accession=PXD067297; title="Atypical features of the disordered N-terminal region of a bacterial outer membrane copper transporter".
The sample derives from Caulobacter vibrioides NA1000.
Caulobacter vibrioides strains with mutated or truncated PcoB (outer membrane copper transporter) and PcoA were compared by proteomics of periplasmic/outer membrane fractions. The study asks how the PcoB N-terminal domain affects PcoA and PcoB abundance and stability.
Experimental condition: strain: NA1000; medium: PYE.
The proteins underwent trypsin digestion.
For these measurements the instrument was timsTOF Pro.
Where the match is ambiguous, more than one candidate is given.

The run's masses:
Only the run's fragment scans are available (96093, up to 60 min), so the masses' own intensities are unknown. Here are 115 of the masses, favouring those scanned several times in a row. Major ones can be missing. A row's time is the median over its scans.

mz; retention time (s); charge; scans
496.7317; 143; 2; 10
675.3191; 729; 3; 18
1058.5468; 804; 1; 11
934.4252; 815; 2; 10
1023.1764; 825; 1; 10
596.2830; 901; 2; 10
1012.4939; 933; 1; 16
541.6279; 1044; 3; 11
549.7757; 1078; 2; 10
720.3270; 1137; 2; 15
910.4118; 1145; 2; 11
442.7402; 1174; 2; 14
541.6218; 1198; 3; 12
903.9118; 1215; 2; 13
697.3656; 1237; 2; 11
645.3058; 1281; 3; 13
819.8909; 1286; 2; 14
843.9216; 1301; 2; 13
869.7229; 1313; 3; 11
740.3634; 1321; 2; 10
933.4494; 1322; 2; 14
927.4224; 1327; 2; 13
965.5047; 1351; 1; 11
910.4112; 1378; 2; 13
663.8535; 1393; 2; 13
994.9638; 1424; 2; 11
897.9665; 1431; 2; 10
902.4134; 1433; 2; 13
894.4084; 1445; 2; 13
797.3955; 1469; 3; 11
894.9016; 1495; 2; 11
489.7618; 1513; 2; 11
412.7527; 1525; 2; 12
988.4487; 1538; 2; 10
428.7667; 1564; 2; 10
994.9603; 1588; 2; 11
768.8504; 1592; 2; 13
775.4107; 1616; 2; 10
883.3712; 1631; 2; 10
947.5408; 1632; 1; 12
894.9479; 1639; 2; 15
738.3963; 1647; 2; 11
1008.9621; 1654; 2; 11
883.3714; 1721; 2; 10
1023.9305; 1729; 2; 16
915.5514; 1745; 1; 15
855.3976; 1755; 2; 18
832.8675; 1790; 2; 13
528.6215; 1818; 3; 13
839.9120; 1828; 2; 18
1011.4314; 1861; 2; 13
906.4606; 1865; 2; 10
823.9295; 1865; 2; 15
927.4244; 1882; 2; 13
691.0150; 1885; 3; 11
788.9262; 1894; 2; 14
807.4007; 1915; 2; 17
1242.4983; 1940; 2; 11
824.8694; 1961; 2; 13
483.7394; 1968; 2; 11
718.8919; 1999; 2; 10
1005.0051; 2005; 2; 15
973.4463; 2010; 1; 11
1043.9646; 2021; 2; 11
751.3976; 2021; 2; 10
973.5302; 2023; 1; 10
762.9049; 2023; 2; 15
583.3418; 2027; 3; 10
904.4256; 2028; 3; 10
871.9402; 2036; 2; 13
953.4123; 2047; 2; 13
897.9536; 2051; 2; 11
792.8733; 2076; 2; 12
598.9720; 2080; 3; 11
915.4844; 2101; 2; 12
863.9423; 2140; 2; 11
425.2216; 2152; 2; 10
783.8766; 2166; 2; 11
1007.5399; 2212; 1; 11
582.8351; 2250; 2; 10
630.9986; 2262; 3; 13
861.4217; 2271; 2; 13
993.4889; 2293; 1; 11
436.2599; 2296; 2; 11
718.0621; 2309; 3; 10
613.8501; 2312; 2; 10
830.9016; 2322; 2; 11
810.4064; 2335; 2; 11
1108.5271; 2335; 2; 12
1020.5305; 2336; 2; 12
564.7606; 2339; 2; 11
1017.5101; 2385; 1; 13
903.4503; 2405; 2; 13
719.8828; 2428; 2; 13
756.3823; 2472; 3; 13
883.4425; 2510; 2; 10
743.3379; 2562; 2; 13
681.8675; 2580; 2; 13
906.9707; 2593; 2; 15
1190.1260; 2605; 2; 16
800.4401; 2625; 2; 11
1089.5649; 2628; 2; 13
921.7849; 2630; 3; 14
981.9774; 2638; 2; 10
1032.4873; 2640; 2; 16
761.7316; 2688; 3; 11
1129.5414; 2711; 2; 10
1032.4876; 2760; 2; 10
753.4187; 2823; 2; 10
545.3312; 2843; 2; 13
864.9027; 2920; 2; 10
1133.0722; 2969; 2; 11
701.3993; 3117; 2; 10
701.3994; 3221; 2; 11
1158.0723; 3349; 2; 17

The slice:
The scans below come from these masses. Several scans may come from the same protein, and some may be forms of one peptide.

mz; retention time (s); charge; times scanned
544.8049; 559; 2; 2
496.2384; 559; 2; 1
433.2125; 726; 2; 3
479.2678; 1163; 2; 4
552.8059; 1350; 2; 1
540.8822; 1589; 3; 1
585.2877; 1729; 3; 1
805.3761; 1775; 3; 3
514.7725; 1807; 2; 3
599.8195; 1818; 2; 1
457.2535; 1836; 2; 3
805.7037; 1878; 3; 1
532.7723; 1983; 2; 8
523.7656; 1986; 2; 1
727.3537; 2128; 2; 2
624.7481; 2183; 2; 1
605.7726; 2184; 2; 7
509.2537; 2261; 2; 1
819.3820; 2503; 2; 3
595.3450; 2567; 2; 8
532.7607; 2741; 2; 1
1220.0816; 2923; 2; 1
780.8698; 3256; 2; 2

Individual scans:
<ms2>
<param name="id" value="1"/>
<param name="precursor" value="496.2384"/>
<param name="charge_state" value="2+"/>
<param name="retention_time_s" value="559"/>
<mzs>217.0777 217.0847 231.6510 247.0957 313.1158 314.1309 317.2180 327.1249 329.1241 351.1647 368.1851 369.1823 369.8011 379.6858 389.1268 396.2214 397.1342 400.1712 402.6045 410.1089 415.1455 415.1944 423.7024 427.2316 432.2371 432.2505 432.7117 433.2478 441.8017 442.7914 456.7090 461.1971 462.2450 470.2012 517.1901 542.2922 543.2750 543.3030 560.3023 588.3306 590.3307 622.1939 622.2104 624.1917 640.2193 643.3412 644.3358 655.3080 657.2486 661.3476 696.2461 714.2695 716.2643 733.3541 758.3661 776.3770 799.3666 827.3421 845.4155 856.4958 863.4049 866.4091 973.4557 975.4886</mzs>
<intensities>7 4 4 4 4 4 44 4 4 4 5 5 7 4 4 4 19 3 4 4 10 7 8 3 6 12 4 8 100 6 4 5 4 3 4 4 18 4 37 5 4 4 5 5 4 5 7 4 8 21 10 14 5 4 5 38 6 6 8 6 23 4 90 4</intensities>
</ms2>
Top hit: QSDTQDGIK, 99%
Source protein: TonB-dependent receptor (CCNA_02048, A0A0H3C9P0)
What each peak is:
b3-18	313.1158
y3	317.2180
y7-18(2+)	379.6858
b4-17	415.1455
y8-17(2+)	423.7024
y4	432.2505
y5-18	542.2922
y5-17	543.2750
y5	560.3023
y6-18	643.3412
b6-18	657.2486
y6	661.3476
b7-18	714.2695
y7-18	758.3661
y7	776.3770
b8-18	827.3421
y8	863.4049

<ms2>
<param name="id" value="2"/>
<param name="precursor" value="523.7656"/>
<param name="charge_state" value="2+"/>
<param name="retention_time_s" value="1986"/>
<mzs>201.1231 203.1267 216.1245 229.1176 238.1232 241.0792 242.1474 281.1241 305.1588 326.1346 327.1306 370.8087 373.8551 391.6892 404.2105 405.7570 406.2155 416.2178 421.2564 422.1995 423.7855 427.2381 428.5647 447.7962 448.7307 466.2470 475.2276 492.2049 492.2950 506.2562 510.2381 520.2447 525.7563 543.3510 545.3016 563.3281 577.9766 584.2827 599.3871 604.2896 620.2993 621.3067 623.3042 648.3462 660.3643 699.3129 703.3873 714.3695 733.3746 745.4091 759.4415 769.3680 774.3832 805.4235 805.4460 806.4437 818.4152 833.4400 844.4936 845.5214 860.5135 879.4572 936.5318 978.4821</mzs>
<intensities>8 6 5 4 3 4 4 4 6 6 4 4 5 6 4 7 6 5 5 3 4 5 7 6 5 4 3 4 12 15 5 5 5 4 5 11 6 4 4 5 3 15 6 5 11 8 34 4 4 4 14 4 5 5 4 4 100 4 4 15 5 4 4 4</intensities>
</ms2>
Top hit: DLDGT(-h2o)AAVFR, 85%; else DLD(-h2o)GTAAVFR, 5%
The doubt is over which residue is modified.
Source protein: TonB-dependent receptor (CCNA_02048, A0A0H3C9P0)
What each peak is for the first candidate:
a2	201.1231
b2	229.1176
AAV internal	242.1474
y2-17	305.1588
b3-18	326.1346
DGT(-h2o)A internal	327.1306
y3	421.2564
y9(2+)	466.2470
y4	492.2950
y5	563.3281
y7	703.3873
y8	818.4152

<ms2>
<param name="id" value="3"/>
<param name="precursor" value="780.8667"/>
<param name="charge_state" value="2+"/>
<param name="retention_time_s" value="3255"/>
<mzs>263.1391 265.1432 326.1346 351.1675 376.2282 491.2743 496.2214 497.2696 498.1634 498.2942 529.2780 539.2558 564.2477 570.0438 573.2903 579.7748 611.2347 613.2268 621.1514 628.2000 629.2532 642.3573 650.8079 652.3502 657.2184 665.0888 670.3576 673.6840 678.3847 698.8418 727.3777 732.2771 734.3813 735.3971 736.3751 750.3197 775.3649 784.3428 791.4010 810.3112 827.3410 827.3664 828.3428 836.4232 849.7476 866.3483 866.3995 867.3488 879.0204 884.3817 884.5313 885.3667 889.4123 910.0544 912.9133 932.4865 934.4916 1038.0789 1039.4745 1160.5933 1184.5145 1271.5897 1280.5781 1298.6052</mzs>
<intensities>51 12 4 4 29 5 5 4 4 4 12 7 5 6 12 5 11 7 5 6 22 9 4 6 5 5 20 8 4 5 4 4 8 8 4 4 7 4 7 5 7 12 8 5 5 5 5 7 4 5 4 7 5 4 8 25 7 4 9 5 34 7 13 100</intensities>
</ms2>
Top hit: GDIDGGNPTGPGFIPF, 80%
Source protein: TonB-dependent receptor (CCNA_02048, A0A0H3C9P0), if the peptide is right
What each peak is:
y2	263.1391
y3	376.2282
b7-18	611.2347
b7	629.2532
y7	734.3813
b9-17	810.3112
b9	827.3410
b9 M+1	828.3428
b10-18	866.3483
b10-17	867.3488
b10	884.3817
y9	932.4865
y12	1160.5933
b14-18	1280.5781
b14	1298.6052

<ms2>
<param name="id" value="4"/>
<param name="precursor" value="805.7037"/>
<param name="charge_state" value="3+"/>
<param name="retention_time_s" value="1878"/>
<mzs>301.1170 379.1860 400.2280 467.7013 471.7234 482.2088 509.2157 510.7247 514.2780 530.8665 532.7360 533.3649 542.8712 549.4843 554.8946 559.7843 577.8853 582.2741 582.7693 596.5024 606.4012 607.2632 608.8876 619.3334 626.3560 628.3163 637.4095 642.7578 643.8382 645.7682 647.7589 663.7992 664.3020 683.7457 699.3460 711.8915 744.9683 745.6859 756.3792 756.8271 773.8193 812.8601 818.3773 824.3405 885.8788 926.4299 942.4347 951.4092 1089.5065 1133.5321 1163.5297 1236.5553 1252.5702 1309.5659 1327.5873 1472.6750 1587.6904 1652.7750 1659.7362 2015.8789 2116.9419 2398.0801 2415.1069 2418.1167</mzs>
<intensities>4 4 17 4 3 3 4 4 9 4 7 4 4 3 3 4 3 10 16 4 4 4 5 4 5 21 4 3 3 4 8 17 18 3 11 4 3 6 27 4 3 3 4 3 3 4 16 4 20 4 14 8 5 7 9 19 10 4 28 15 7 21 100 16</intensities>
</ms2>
Top hit: LN(deam)ANYDRDTVYFDAGANNPQR, 50%; else LNAN(deam)YDRDTVYFDAGANNPQR, 40%
The doubt is over which residue is modified.
Source protein: TonB-dependent receptor (CCNA_02048, A0A0H3C9P0)
What each peak is for the first candidate:
y3	400.2280
y9(2+)	471.7234
b8(2+)	482.2088
y4	514.2780
b9(2+)	532.7360
b10(2+)	582.2741
y5	628.3163
b11(2+)	663.7992
b11(2+) M+1	664.3020
y6	699.3460
y7	756.3792
b16-17(2+)	885.8788
y9	942.4347
b17(2+)	951.4092
y10	1089.5065
b10	1163.5297
y11	1252.5702
b11-17	1309.5659
b14	1659.7362
b18	2015.8789
prec	2415.1069

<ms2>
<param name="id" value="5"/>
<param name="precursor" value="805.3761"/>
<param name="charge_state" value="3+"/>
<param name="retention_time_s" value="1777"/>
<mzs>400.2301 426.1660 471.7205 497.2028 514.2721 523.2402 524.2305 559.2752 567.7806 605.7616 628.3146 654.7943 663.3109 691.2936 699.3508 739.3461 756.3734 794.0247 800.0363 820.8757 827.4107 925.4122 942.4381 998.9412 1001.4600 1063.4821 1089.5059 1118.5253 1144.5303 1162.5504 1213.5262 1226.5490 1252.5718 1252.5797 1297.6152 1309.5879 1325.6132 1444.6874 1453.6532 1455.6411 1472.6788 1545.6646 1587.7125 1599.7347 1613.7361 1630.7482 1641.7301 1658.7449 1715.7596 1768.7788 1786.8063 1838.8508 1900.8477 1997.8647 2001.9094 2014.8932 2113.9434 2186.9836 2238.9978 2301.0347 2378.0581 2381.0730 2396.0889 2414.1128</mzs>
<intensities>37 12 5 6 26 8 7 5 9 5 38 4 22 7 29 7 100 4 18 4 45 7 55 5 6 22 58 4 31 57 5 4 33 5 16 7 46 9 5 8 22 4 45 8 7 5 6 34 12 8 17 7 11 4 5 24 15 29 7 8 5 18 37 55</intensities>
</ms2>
Top hit: LNANYDRDTVYFDAGANNPQR, 99%
Source protein: TonB-dependent receptor (CCNA_02048, A0A0H3C9P0)
What each peak is:
y3	400.2301
YFD internal	426.1660
y9(2+)	471.7205
YFDA internal	497.2028
y4	514.2721
b9-18(2+)	523.2402
y5	628.3146
b11-17(2+)	654.7943
b11(2+)	663.3109
y6	699.3508
y7-17	739.3461
y7	756.3734
b14-18(2+)	820.8757
y8	827.4107
y9-17	925.4122
y9	942.4381
b18-18(2+)	998.9412
y17(2+)	1001.4600
b9	1063.4821
y10	1089.5059
b10-18	1144.5303
b10	1162.5504
y11	1252.5718
a11	1297.6152
b11	1325.6132
a12	1444.6874
b12-17	1455.6411
b12	1472.6788
b13	1587.7125
a14	1630.7482
b14-17	1641.7301
b14	1658.7449
b15	1715.7596
b16-18	1768.7788
b16	1786.8063
y16	1838.8508
b17	1900.8477
b18-17	1997.8647
y17	2001.9094
b18	2014.8932
y19	2186.9836
y20	2301.0347
prec	2414.1128

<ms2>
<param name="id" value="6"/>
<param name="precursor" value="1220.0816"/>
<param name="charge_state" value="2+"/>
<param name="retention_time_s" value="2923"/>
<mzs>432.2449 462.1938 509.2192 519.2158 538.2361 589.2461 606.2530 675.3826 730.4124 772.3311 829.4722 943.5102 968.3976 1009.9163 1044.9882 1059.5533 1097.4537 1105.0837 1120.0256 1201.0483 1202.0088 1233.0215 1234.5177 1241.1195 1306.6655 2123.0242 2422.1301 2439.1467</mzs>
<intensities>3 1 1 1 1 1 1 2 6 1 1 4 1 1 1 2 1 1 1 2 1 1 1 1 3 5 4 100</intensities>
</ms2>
Top hit: ASASYGSFNTFTFDGGVGGALVEGK, 90%
Source protein: TonB-dependent receptor (CCNA_02048, A0A0H3C9P0)
What each peak is:
y4	432.2449
b5-18	462.1938
b6-18	519.2158
b7-18	606.2530
y8	730.4124
y9	829.4722
y11	943.5102
b10-18	968.3976
b12	1234.5177
y14	1306.6655
y21	2123.0242
prec	2439.1467

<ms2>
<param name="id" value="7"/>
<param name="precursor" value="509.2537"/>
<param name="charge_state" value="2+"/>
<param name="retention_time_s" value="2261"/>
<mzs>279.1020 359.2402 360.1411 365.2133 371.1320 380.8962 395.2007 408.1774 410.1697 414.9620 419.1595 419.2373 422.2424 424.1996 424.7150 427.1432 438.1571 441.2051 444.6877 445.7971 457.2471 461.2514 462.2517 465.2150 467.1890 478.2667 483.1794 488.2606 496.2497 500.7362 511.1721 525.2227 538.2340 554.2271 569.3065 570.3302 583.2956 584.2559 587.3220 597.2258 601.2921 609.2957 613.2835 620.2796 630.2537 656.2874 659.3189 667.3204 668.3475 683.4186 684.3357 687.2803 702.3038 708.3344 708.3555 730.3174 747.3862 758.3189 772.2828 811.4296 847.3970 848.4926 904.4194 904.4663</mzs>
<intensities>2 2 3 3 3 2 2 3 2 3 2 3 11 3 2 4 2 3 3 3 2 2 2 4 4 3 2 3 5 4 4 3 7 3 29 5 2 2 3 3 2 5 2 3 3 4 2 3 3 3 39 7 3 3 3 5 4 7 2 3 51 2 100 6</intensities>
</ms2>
Top hit: IGYDFGFAK, 99%
Source protein: TonB-dependent receptor (CCNA_02048, A0A0H3C9P0)
What each peak is:
y3	365.2133
y4	422.2424
y7(2+)	424.1996
DFGF internal	467.1890
prec-17(2+)	500.7362
y5	569.3065
y6	684.3357
y7	847.3970
y8	904.4194

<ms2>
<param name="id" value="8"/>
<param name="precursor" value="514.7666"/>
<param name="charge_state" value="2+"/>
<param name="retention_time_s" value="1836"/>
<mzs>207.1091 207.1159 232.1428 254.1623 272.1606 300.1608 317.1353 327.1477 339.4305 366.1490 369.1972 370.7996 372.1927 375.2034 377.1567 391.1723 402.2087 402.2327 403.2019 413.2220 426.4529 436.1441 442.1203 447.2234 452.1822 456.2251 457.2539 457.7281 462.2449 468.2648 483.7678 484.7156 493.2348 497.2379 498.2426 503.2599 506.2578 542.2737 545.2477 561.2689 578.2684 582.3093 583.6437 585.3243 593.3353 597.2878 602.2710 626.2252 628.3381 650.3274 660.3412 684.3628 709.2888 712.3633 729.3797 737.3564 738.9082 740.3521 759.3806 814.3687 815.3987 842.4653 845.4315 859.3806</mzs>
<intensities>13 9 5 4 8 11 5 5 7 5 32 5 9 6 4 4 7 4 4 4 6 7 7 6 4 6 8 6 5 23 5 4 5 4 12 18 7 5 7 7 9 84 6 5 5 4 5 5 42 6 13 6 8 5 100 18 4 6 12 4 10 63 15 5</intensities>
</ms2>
Top hit: DALFNVHGR, 99%
Source protein: TonB-dependent receptor (CCNA_02048, A0A0H3C9P0)
What each peak is:
y2	232.1428
a3	272.1606
b3	300.1608
y3	369.1972
LFN internal	375.2034
y7-17(2+)	413.2220
b4	447.2234
y8(2+)	457.2539
y4	468.2648
FNVH internal	498.2426
prec-17(2+)	506.2578
b5	561.2689
y5	582.3093
b6	660.3412
y6-17	712.3633
y6	729.3797
y7	842.4653

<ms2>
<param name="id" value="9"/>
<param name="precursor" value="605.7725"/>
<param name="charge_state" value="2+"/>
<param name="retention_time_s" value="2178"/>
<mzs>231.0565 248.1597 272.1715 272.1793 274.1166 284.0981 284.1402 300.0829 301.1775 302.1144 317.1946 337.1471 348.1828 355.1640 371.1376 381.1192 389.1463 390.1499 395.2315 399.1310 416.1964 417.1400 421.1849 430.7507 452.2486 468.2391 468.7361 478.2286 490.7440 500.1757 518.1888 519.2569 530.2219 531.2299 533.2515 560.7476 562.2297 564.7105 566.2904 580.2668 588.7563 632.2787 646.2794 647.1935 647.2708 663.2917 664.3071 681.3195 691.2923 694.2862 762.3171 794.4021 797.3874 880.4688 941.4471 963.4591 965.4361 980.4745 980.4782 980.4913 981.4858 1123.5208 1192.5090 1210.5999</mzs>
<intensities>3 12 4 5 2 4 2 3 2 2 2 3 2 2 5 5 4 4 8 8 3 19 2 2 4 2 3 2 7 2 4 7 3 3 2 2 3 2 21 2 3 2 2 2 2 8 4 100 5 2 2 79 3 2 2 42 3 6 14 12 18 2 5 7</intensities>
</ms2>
Top hit: DDWIDNGFTK, 99%
Source protein: TonB-dependent receptor (CCNA_02048, A0A0H3C9P0)
What each peak is:
y2	248.1597
DW-28 internal	274.1166
DW internal	302.1144
a3	389.1463
y3	395.2315
b3-18	399.1310
b3	417.1400
y4	452.2486
y8(2+)	490.7440
b4	530.2219
y5	566.2904
y6	681.3195
y7	794.4021
y8-17	963.4591
y8	980.4782

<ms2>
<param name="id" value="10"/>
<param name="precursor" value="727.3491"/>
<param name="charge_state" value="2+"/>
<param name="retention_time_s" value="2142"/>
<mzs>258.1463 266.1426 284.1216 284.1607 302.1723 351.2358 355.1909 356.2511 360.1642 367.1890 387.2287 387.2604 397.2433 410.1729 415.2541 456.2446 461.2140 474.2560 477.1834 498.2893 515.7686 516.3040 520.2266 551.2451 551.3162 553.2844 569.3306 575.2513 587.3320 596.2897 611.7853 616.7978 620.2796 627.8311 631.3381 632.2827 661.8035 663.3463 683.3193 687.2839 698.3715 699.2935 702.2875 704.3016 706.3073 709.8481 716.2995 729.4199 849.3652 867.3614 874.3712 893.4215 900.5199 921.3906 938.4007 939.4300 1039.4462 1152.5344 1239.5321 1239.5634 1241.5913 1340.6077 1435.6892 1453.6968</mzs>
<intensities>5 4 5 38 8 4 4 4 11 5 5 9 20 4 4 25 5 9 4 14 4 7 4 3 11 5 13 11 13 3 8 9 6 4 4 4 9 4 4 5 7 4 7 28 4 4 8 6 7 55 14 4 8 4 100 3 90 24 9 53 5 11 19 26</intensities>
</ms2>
Top hit: LTSITAYENTHGF, 99%
Source protein: TonB-dependent receptor (CCNA_02048, A0A0H3C9P0)
What each peak is:
b3-18	284.1607
b3	302.1723
y3	360.1642
a4	387.2604
b4-18	397.2433
b4	415.2541
y4	461.2140
b5-18	498.2893
b5	516.3040
y9(2+)	520.2266
b6-18	569.3306
y5	575.2513
b6	587.3320
y11(2+)	620.2796
y12-18(2+)	661.8035
y6-17	687.2839
y6	704.3016
y7-18	849.3652
y7	867.3614
y8-17	921.3906
y8	938.4007
y9	1039.4462
y10	1152.5344
y11	1239.5634
y12	1340.6077
prec	1453.6968

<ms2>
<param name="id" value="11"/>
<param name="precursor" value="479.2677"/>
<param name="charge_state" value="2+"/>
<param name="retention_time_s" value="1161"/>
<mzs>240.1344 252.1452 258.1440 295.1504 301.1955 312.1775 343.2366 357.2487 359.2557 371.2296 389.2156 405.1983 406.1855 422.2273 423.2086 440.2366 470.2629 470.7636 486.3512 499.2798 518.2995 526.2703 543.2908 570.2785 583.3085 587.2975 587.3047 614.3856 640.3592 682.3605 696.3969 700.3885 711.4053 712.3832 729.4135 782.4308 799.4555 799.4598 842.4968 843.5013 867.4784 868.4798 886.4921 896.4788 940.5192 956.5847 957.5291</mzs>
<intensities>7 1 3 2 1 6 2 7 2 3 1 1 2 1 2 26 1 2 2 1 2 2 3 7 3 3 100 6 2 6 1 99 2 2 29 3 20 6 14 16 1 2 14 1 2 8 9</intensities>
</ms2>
Top hit: ASVLFQHR, 99%
Source protein: TonB-dependent receptor (CCNA_02048, A0A0H3C9P0)
What each peak is:
b3-18	240.1344
b3	258.1440
y2-17	295.1504
y2	312.1775
a4	343.2366
b4	371.2296
LFQ internal	389.2156
y3-18	422.2273
y3-17	423.2086
y3	440.2366
prec-18(2+)	470.2629
b5	518.2995
y4-17	570.2785
y4	587.3047
y5	700.3885
y6-17	782.4308
y6	799.4555
y7-18	868.4798
y7	886.4921
prec	957.5291
Likely also present: LLDEKPLK/2 at m/z 478.29, with y3 357.2487, y5 614.3856, b6 696.3969, y6 729.4135, y7 842.4968

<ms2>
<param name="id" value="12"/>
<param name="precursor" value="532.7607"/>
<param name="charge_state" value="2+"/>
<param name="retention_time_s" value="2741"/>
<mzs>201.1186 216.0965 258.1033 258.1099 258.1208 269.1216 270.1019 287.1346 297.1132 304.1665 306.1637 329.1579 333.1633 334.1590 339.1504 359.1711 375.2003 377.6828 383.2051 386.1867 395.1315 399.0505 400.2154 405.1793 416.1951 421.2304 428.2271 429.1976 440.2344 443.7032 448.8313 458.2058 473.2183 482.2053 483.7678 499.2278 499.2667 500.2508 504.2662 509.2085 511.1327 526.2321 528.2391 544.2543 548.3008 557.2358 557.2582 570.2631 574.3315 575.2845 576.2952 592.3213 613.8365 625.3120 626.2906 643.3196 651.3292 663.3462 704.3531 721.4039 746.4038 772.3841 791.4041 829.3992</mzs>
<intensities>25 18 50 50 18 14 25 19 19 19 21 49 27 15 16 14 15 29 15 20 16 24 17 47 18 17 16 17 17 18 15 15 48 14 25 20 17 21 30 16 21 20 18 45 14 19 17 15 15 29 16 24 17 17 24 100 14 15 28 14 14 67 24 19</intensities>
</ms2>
Top hit: NTAWAVFGQA, 95%
Source protein: TonB-dependent receptor (CCNA_02048, A0A0H3C9P0)
What each peak is:
b2	216.0965
y3-17	258.1099
b3-18	269.1216
b3	287.1346
VFG internal	304.1665
AWA internal	329.1579
TAW internal	359.1711
AVFG internal	375.2003
y4-17	405.1793
AWAV internal	428.2271
b4	473.2183
b5-18	526.2321
b5	544.2543
y6-17	575.2845
b6-18	625.3120
b6-17	626.2906
b6	643.3196
b7-18	772.3841
b8-18	829.3992

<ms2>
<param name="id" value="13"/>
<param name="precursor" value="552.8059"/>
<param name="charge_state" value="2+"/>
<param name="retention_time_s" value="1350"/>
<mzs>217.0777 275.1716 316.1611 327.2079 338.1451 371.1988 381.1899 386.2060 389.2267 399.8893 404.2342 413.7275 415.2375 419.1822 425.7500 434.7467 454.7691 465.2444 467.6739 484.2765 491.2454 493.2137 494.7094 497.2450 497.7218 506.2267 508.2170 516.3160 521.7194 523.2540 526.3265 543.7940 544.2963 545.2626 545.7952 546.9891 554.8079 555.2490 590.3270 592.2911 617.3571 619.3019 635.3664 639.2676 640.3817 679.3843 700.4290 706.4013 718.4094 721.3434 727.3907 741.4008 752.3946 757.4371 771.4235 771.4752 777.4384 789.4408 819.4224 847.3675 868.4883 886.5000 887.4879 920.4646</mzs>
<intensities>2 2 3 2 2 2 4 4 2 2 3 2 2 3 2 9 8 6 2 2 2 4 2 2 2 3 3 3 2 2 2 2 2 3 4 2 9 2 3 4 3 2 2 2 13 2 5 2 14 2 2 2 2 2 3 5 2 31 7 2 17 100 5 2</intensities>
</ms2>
Top hit: FAPATTLQQK, 99%
Source protein: TonB-dependent receptor (CCNA_02048, A0A0H3C9P0)
What each peak is:
y2	275.1716
b3	316.1611
y3-17	386.2060
y8-18(2+)	434.7467
PATTL internal	484.2765
y4	516.3160
prec-18(2+)	543.7940
prec-17(2+)	544.2963
y5	617.3571
y6	718.4094
y7-18	771.4235
y7	789.4408
y8-18	868.4883
y8	886.5000

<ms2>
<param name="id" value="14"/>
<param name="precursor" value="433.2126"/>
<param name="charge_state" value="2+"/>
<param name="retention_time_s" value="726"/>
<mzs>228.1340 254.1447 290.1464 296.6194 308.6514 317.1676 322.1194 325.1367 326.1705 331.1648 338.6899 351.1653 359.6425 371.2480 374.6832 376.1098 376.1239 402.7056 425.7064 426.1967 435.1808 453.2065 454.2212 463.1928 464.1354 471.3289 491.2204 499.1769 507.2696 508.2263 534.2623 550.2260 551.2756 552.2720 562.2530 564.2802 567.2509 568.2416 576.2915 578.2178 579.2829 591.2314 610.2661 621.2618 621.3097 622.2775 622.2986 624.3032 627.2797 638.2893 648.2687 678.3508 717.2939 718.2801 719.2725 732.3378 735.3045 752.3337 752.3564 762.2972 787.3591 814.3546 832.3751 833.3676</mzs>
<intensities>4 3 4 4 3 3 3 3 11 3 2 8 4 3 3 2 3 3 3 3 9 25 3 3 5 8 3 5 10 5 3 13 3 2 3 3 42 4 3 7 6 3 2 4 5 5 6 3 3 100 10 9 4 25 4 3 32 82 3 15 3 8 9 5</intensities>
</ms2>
Compared with scan 5, the neutral mass is about 1548.70 Da lighter. Moved by the same mass: scan 5's y16 to 290.1464 (y2 here), y17 to 453.2065 (y3 here), y19 to 638.2893 (y5 here), y20 to 752.3337 (y6 here).
Top hit: LNANYDR, 99%
Source protein: TonB-dependent receptor (CCNA_02048, A0A0H3C9P0)
What each peak is:
b2	228.1340
y2	290.1464
y3	453.2065
NANY internal	463.1928
y4-17	550.2260
y4	567.2509
y5-17	621.2618
y5	638.2893
y6-17	735.3045
y6	752.3337

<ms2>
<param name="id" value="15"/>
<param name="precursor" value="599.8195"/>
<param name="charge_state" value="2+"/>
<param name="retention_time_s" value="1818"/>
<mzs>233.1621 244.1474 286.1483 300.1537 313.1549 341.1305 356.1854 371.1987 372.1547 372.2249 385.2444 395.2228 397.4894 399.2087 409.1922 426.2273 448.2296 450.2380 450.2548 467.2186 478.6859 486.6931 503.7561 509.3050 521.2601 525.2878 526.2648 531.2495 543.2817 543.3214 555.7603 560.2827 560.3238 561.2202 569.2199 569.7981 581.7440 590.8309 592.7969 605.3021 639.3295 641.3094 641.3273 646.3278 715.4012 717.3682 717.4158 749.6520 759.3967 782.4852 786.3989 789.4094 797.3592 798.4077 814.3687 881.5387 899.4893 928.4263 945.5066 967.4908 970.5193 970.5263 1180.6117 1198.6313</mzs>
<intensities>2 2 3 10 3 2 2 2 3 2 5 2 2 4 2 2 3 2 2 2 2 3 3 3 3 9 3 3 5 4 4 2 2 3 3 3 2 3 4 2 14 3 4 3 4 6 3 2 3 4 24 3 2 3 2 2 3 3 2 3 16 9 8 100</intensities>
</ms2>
Top hit: LDALFNVH(cam)GR, 75%
Source protein: TonB-dependent receptor (CCNA_02048, A0A0H3C9P0), if the peptide is right
What each peak is:
b3	300.1537
b4-18	395.2228
y3-17	409.1922
y3	426.2273
y7(2+)	450.2380
b9-18(2+)	503.7561
y4	525.2878
y9(2+)	543.2817
y5	639.3295
y6	786.3989
y7	899.4893
b8	967.4908
y8	970.5193
prec	1198.6313

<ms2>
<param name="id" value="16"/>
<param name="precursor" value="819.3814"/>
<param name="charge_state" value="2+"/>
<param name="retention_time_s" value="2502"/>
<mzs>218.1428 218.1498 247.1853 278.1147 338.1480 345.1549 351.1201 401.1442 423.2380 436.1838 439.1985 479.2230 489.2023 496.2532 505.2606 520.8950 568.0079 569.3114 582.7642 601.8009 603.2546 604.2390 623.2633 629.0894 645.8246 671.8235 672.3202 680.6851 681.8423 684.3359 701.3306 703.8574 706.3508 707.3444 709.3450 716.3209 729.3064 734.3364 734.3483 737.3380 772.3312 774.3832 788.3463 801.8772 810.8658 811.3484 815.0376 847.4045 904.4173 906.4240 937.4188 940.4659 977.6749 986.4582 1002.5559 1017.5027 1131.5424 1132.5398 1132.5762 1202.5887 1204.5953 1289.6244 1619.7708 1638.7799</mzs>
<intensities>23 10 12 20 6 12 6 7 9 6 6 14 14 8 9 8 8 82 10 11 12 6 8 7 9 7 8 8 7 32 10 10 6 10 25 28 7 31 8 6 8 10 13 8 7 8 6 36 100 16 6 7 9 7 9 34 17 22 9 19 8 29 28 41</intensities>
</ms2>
Compared with scan 7, this peptide measures about 620.26 Da heavier. Recurring here: that scan's y5, y6, y7 and y8.
Top hit: GYGASANIGYDFGFAK, 99%
Source protein: TonB-dependent receptor (CCNA_02048, A0A0H3C9P0)
What each peak is:
y2	218.1498
b3	278.1147
b5	436.1838
b6-18	489.2023
y5	569.3114
y11(2+)	601.8009
b7-18	603.2546
b7-17	604.2390
y13-18(2+)	671.8235
y13-17(2+)	672.3202
y6	684.3359
a8	706.3508
y14(2+)	709.3450
b8	734.3483
prec-17(2+)	810.8658
y7	847.4045
y8	904.4173
b10-17	937.4188
y9	1017.5027
y10	1131.5424
y10 M+1	1132.5398
y11	1202.5887
y12	1289.6244

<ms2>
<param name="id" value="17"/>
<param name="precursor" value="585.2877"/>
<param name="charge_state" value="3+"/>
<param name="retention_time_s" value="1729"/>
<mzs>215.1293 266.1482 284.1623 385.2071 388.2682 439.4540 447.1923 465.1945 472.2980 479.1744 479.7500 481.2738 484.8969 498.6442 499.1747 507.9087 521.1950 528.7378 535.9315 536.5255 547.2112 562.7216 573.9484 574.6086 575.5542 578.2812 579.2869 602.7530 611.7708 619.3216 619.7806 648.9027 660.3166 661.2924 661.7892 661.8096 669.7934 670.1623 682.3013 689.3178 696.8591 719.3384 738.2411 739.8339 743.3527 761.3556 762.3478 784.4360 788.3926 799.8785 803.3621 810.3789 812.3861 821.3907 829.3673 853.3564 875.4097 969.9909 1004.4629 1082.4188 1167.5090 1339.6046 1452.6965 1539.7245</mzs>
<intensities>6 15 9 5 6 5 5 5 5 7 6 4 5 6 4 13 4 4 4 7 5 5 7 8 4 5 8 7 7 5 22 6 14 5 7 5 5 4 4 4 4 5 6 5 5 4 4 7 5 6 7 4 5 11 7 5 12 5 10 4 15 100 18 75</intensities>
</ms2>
Compared with scan 10, the neutral mass is about 300.16 Da heavier. Shifted by that mass: that scan's y3 to 660.3166 (y5 here), y4 to 761.3556 (y6 here), y5 to 875.4097 (y7 here), y6 to 1004.4629 (y8 here), y7 to 1167.5090 (y9 here).
Top hit: LTSITAYENTH(cam)GFSR, 70%
Source protein: TonB-dependent receptor (CCNA_02048, A0A0H3C9P0), if the peptide is right
What each peak is:
b3-18	284.1623
TAYE internal	465.1945
y12(3+)	484.8969
prec-18(3+)	579.2869
y10(2+)	619.7806
y5	660.3166
y11-18(2+)	661.2924
y11-17(2+)	661.7892
y6-18	743.3527
y6	761.3556
y14-17(2+)	812.3861
y7	875.4097
y8	1004.4629
y9	1167.5090
y11	1339.6046
y12	1452.6965
y13	1539.7245

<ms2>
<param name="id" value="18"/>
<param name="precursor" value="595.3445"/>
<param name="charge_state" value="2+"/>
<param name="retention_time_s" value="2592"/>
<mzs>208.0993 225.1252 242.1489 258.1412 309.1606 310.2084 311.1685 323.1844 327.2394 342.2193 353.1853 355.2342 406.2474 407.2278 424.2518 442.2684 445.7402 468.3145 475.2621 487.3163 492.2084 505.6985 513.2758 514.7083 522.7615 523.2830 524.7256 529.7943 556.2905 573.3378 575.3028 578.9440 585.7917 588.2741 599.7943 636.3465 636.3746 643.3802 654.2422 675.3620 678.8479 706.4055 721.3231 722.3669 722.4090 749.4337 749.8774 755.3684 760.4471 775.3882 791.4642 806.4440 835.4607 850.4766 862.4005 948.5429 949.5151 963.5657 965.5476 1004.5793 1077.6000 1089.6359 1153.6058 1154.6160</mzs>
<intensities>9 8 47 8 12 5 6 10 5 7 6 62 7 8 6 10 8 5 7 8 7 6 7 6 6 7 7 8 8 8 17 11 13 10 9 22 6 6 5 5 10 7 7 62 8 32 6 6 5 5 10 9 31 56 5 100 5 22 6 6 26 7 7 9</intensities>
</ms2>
Top hit: LQLLFTPTEK, 90%
Source protein: TonB-dependent receptor (CCNA_02048, A0A0H3C9P0)
What each peak is:
b2-17	225.1252
b2	242.1489
y2-18	258.1412
a3	327.2394
b3	355.2342
b4	468.3145
y9-18(2+)	529.7943
y5	575.3028
y6	722.3669
y7	835.4607
y8	948.5429
Likely also present: INLTLYNLAR/2 at m/z 595.85, with b4 442.2684, y5 636.3465, y6 749.4337, y7 850.4766, y8 963.5657, y9 1077.6000

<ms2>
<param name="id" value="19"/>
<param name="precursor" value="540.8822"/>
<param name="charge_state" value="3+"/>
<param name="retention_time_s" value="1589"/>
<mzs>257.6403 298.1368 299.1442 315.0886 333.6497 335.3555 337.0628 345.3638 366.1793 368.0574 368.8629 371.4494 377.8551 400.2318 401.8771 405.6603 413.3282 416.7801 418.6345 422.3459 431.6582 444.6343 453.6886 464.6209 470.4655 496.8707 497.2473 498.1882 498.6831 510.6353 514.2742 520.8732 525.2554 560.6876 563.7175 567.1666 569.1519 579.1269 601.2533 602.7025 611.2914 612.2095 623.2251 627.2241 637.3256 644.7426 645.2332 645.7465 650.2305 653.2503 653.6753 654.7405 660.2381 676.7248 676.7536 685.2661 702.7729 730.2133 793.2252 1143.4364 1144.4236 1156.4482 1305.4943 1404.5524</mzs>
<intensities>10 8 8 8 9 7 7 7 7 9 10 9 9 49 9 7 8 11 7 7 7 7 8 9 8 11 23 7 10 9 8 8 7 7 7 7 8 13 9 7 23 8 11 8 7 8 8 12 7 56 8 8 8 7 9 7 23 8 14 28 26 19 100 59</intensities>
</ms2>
Top hit: DTVYFDAGANNPQR with an iron(III) ion in place of three protons (+52.911 Da) (unlocalised), 40%
Source protein: TonB-dependent receptor (CCNA_02048, A0A0H3C9P0), if the peptide is right
What each peak is:
y4(2+)	257.6403
b3-18	298.1368
y3	400.2318
y4-17	497.2473
y9(2+)	498.1882
y4	514.2742
y5-17	611.2914
y11-17(2+)	644.7426
y11(2+)	653.2503
y12(2+)	702.7729
y11	1305.4943
y12	1404.5524

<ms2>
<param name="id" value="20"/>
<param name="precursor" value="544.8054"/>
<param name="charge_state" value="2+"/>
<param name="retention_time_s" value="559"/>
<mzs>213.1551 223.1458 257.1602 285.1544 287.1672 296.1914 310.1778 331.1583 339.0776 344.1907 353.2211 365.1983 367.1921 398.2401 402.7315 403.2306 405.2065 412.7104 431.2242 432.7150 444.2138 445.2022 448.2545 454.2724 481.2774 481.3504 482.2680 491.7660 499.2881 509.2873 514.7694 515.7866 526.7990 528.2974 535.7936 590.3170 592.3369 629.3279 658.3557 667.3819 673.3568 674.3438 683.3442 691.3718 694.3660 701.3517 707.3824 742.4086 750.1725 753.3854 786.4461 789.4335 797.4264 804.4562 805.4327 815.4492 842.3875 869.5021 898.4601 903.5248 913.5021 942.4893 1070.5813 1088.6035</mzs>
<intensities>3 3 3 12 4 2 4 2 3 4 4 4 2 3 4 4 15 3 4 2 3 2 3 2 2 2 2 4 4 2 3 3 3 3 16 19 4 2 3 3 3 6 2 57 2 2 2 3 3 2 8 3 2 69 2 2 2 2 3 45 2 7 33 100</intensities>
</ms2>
Top hit: ANVLTK(cam)GSNK, 70%
Source protein: TonB-dependent receptor (CCNA_02048, A0A0H3C9P0), if the peptide is right
What each peak is:
a3	257.1602
b3	285.1544
y3-17	331.1583
TK(cam)G internal	344.1907
b4	398.2401
y7(2+)	402.7315
y4	405.2065
TK(cam)GS internal	431.2242
b5-18	481.2774
b5-17	482.2680
b5	499.2881
y9(2+)	509.2873
prec-18(2+)	535.7936
y5	590.3170
b6-17	667.3819
y6-18	673.3568
y6-17	674.3438
y6	691.3718
y7-18	786.4461
y7	804.4562
y8	903.5248
b9	942.4893
prec	1088.6035

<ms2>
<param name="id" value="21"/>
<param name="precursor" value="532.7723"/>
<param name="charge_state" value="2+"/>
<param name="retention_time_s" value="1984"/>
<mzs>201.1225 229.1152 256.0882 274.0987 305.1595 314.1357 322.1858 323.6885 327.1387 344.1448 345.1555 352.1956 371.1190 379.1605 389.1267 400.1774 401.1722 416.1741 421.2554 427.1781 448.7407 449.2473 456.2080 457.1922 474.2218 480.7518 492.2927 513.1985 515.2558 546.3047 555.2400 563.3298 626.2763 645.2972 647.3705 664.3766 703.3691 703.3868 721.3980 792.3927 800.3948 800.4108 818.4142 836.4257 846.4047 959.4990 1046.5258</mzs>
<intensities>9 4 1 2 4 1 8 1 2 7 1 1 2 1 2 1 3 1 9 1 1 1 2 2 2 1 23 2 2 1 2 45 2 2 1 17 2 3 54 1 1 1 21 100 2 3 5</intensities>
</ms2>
Against scan 2, the neutral mass is about 18.01 Da heavier. Shared peaks include that scan's b2, y3, y4 and y5. Moved by the same mass: that scan's y7 to 721.3980, y8 to 836.4257.
Top hit: DLDGTAAVFR, 99%
Source protein: TonB-dependent receptor (CCNA_02048, A0A0H3C9P0)
What each peak is:
a2	201.1225
b2	229.1152
y2-17	305.1595
y2	322.1858
y6-18(2+)	323.6885
b3	344.1448
y7-18(2+)	352.1956
y3	421.2554
y4	492.2927
y5-17	546.3047
b6-18	555.2400
y5	563.3298
b7-18	626.2763
y6	664.3766
y7-18	703.3868
y7	721.3980
y8-18	818.4142
y8	836.4257

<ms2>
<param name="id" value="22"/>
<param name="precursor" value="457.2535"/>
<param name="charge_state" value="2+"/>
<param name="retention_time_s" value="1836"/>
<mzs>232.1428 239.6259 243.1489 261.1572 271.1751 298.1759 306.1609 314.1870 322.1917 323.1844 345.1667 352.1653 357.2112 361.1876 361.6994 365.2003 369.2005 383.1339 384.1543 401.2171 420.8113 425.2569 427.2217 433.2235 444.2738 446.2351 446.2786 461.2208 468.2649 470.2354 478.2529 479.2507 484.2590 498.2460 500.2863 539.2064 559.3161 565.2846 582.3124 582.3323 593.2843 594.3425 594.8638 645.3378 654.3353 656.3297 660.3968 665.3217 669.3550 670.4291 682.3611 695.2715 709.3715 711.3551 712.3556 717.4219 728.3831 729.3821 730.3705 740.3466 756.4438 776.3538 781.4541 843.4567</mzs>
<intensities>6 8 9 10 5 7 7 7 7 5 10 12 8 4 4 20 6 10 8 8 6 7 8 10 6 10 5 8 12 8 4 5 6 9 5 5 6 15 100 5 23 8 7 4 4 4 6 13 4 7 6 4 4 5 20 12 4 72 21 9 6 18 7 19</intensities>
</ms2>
Relative to scan 8, the neutral mass is about 115.03 Da lighter. Shared peaks include that scan's y2, y3, y4, y5 and y6. Shifted by that mass: scan 8's b5 to 446.2351 (b4 here).
Top hit: ALFNVHGR, 98%
Source protein: TonB-dependent receptor (CCNA_02048, A0A0H3C9P0)
What each peak is:
y2	232.1428
b3-18	314.1870
b7-18(2+)	361.1876
y6(2+)	365.2003
y3	369.2005
b4	446.2351
y4	468.2649
FNVH internal	498.2460
y5-17	565.2846
y5	582.3124
b6	682.3611
y6-17	712.3556
y6	729.3821

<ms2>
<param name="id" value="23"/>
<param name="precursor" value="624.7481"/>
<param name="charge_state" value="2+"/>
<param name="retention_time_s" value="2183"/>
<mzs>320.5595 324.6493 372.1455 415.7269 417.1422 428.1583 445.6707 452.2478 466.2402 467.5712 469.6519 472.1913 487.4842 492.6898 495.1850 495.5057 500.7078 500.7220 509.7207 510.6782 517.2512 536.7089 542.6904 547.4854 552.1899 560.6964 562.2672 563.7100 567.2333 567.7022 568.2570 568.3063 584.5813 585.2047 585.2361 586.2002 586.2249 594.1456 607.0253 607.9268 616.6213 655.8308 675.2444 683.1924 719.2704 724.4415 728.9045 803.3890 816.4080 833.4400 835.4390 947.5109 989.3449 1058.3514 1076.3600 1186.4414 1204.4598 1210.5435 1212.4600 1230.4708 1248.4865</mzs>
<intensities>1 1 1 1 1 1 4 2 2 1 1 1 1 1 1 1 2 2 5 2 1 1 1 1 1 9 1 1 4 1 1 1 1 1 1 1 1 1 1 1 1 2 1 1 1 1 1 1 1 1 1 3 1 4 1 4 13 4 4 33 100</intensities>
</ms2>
Top hit: DDWIDNGFTK, carrying a calcium ion in place of two protons (+37.947 Da) at an undetermined site, 40%
Source protein: TonB-dependent receptor (CCNA_02048, A0A0H3C9P0), if the peptide is right
What each peak is:
b3	417.1422
y4	452.2478
y8(2+)	509.7207
y9(2+)	567.2333
b5	683.1924
y6	719.2704
prec	1248.4865

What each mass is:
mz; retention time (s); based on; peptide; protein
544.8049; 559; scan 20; ANVLTK(cam)GSNK (uncertain); TonB-dependent receptor (A0A0H3C9P0), if the peptide is right
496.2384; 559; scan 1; QSDTQDGIK; TonB-dependent receptor (A0A0H3C9P0)
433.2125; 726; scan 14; LNANYDR; TonB-dependent receptor (A0A0H3C9P0)
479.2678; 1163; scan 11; ASVLFQHR; TonB-dependent receptor (A0A0H3C9P0)
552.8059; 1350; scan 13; FAPATTLQQK; TonB-dependent receptor (A0A0H3C9P0)
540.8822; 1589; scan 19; DTVYFDAGANNPQR and an iron(III) ion in place of three protons (+52.911 Da), position not fixed by the fragments (only a guess); TonB-dependent receptor (A0A0H3C9P0), if the peptide is right
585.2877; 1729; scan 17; LTSITAYENTH(cam)GFSR (uncertain); TonB-dependent receptor (A0A0H3C9P0), if the peptide is right
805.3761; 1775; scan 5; LNANYDRDTVYFDAGANNPQR; TonB-dependent receptor (A0A0H3C9P0)
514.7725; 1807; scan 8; DALFNVHGR; TonB-dependent receptor (A0A0H3C9P0)
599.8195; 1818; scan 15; LDALFNVH(cam)GR (uncertain); TonB-dependent receptor (A0A0H3C9P0), if the peptide is right
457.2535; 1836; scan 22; ALFNVHGR; TonB-dependent receptor (A0A0H3C9P0)
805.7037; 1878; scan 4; LN(deam)ANYDRDTVYFDAGANNPQR (site uncertain); TonB-dependent receptor (A0A0H3C9P0)
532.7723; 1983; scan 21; DLDGTAAVFR; TonB-dependent receptor (A0A0H3C9P0)
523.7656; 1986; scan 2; DLDGT(-h2o)AAVFR (site uncertain); TonB-dependent receptor (A0A0H3C9P0)
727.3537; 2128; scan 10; LTSITAYENTHGF; TonB-dependent receptor (A0A0H3C9P0)
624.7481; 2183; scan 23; DDWIDNGFTK with a calcium ion in place of two protons (+37.947 Da); the site is not settled (only a guess); TonB-dependent receptor (A0A0H3C9P0), if the peptide is right
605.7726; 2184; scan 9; DDWIDNGFTK; TonB-dependent receptor (A0A0H3C9P0)
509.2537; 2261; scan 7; IGYDFGFAK; TonB-dependent receptor (A0A0H3C9P0)
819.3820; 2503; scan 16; GYGASANIGYDFGFAK; TonB-dependent receptor (A0A0H3C9P0)
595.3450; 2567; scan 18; LQLLFTPTEK; TonB-dependent receptor (A0A0H3C9P0)
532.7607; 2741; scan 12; NTAWAVFGQA; TonB-dependent receptor (A0A0H3C9P0)
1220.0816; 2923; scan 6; ASASYGSFNTFTFDGGVGGALVEGK; TonB-dependent receptor (A0A0H3C9P0)
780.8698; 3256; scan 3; GDIDGGNPTGPGFIPF (uncertain); TonB-dependent receptor (A0A0H3C9P0), if the peptide is right

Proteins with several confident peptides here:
- Scans 1, 2, 4, 5, 6, 7, 8, 9, 10, 11, 12, 13, 14, 16, 18, 21 and 22: 15 peptides of TonB-dependent receptor (CCNA_02048, A0A0H3C9P0). These scans cover residues 178-202, 207-224, 239-248, 250-268, 279-299, 302-330, 349-357 and 397-416 of its 726 residues. Scans 3, 15, 17, 19, 20 and 23 may belong here too.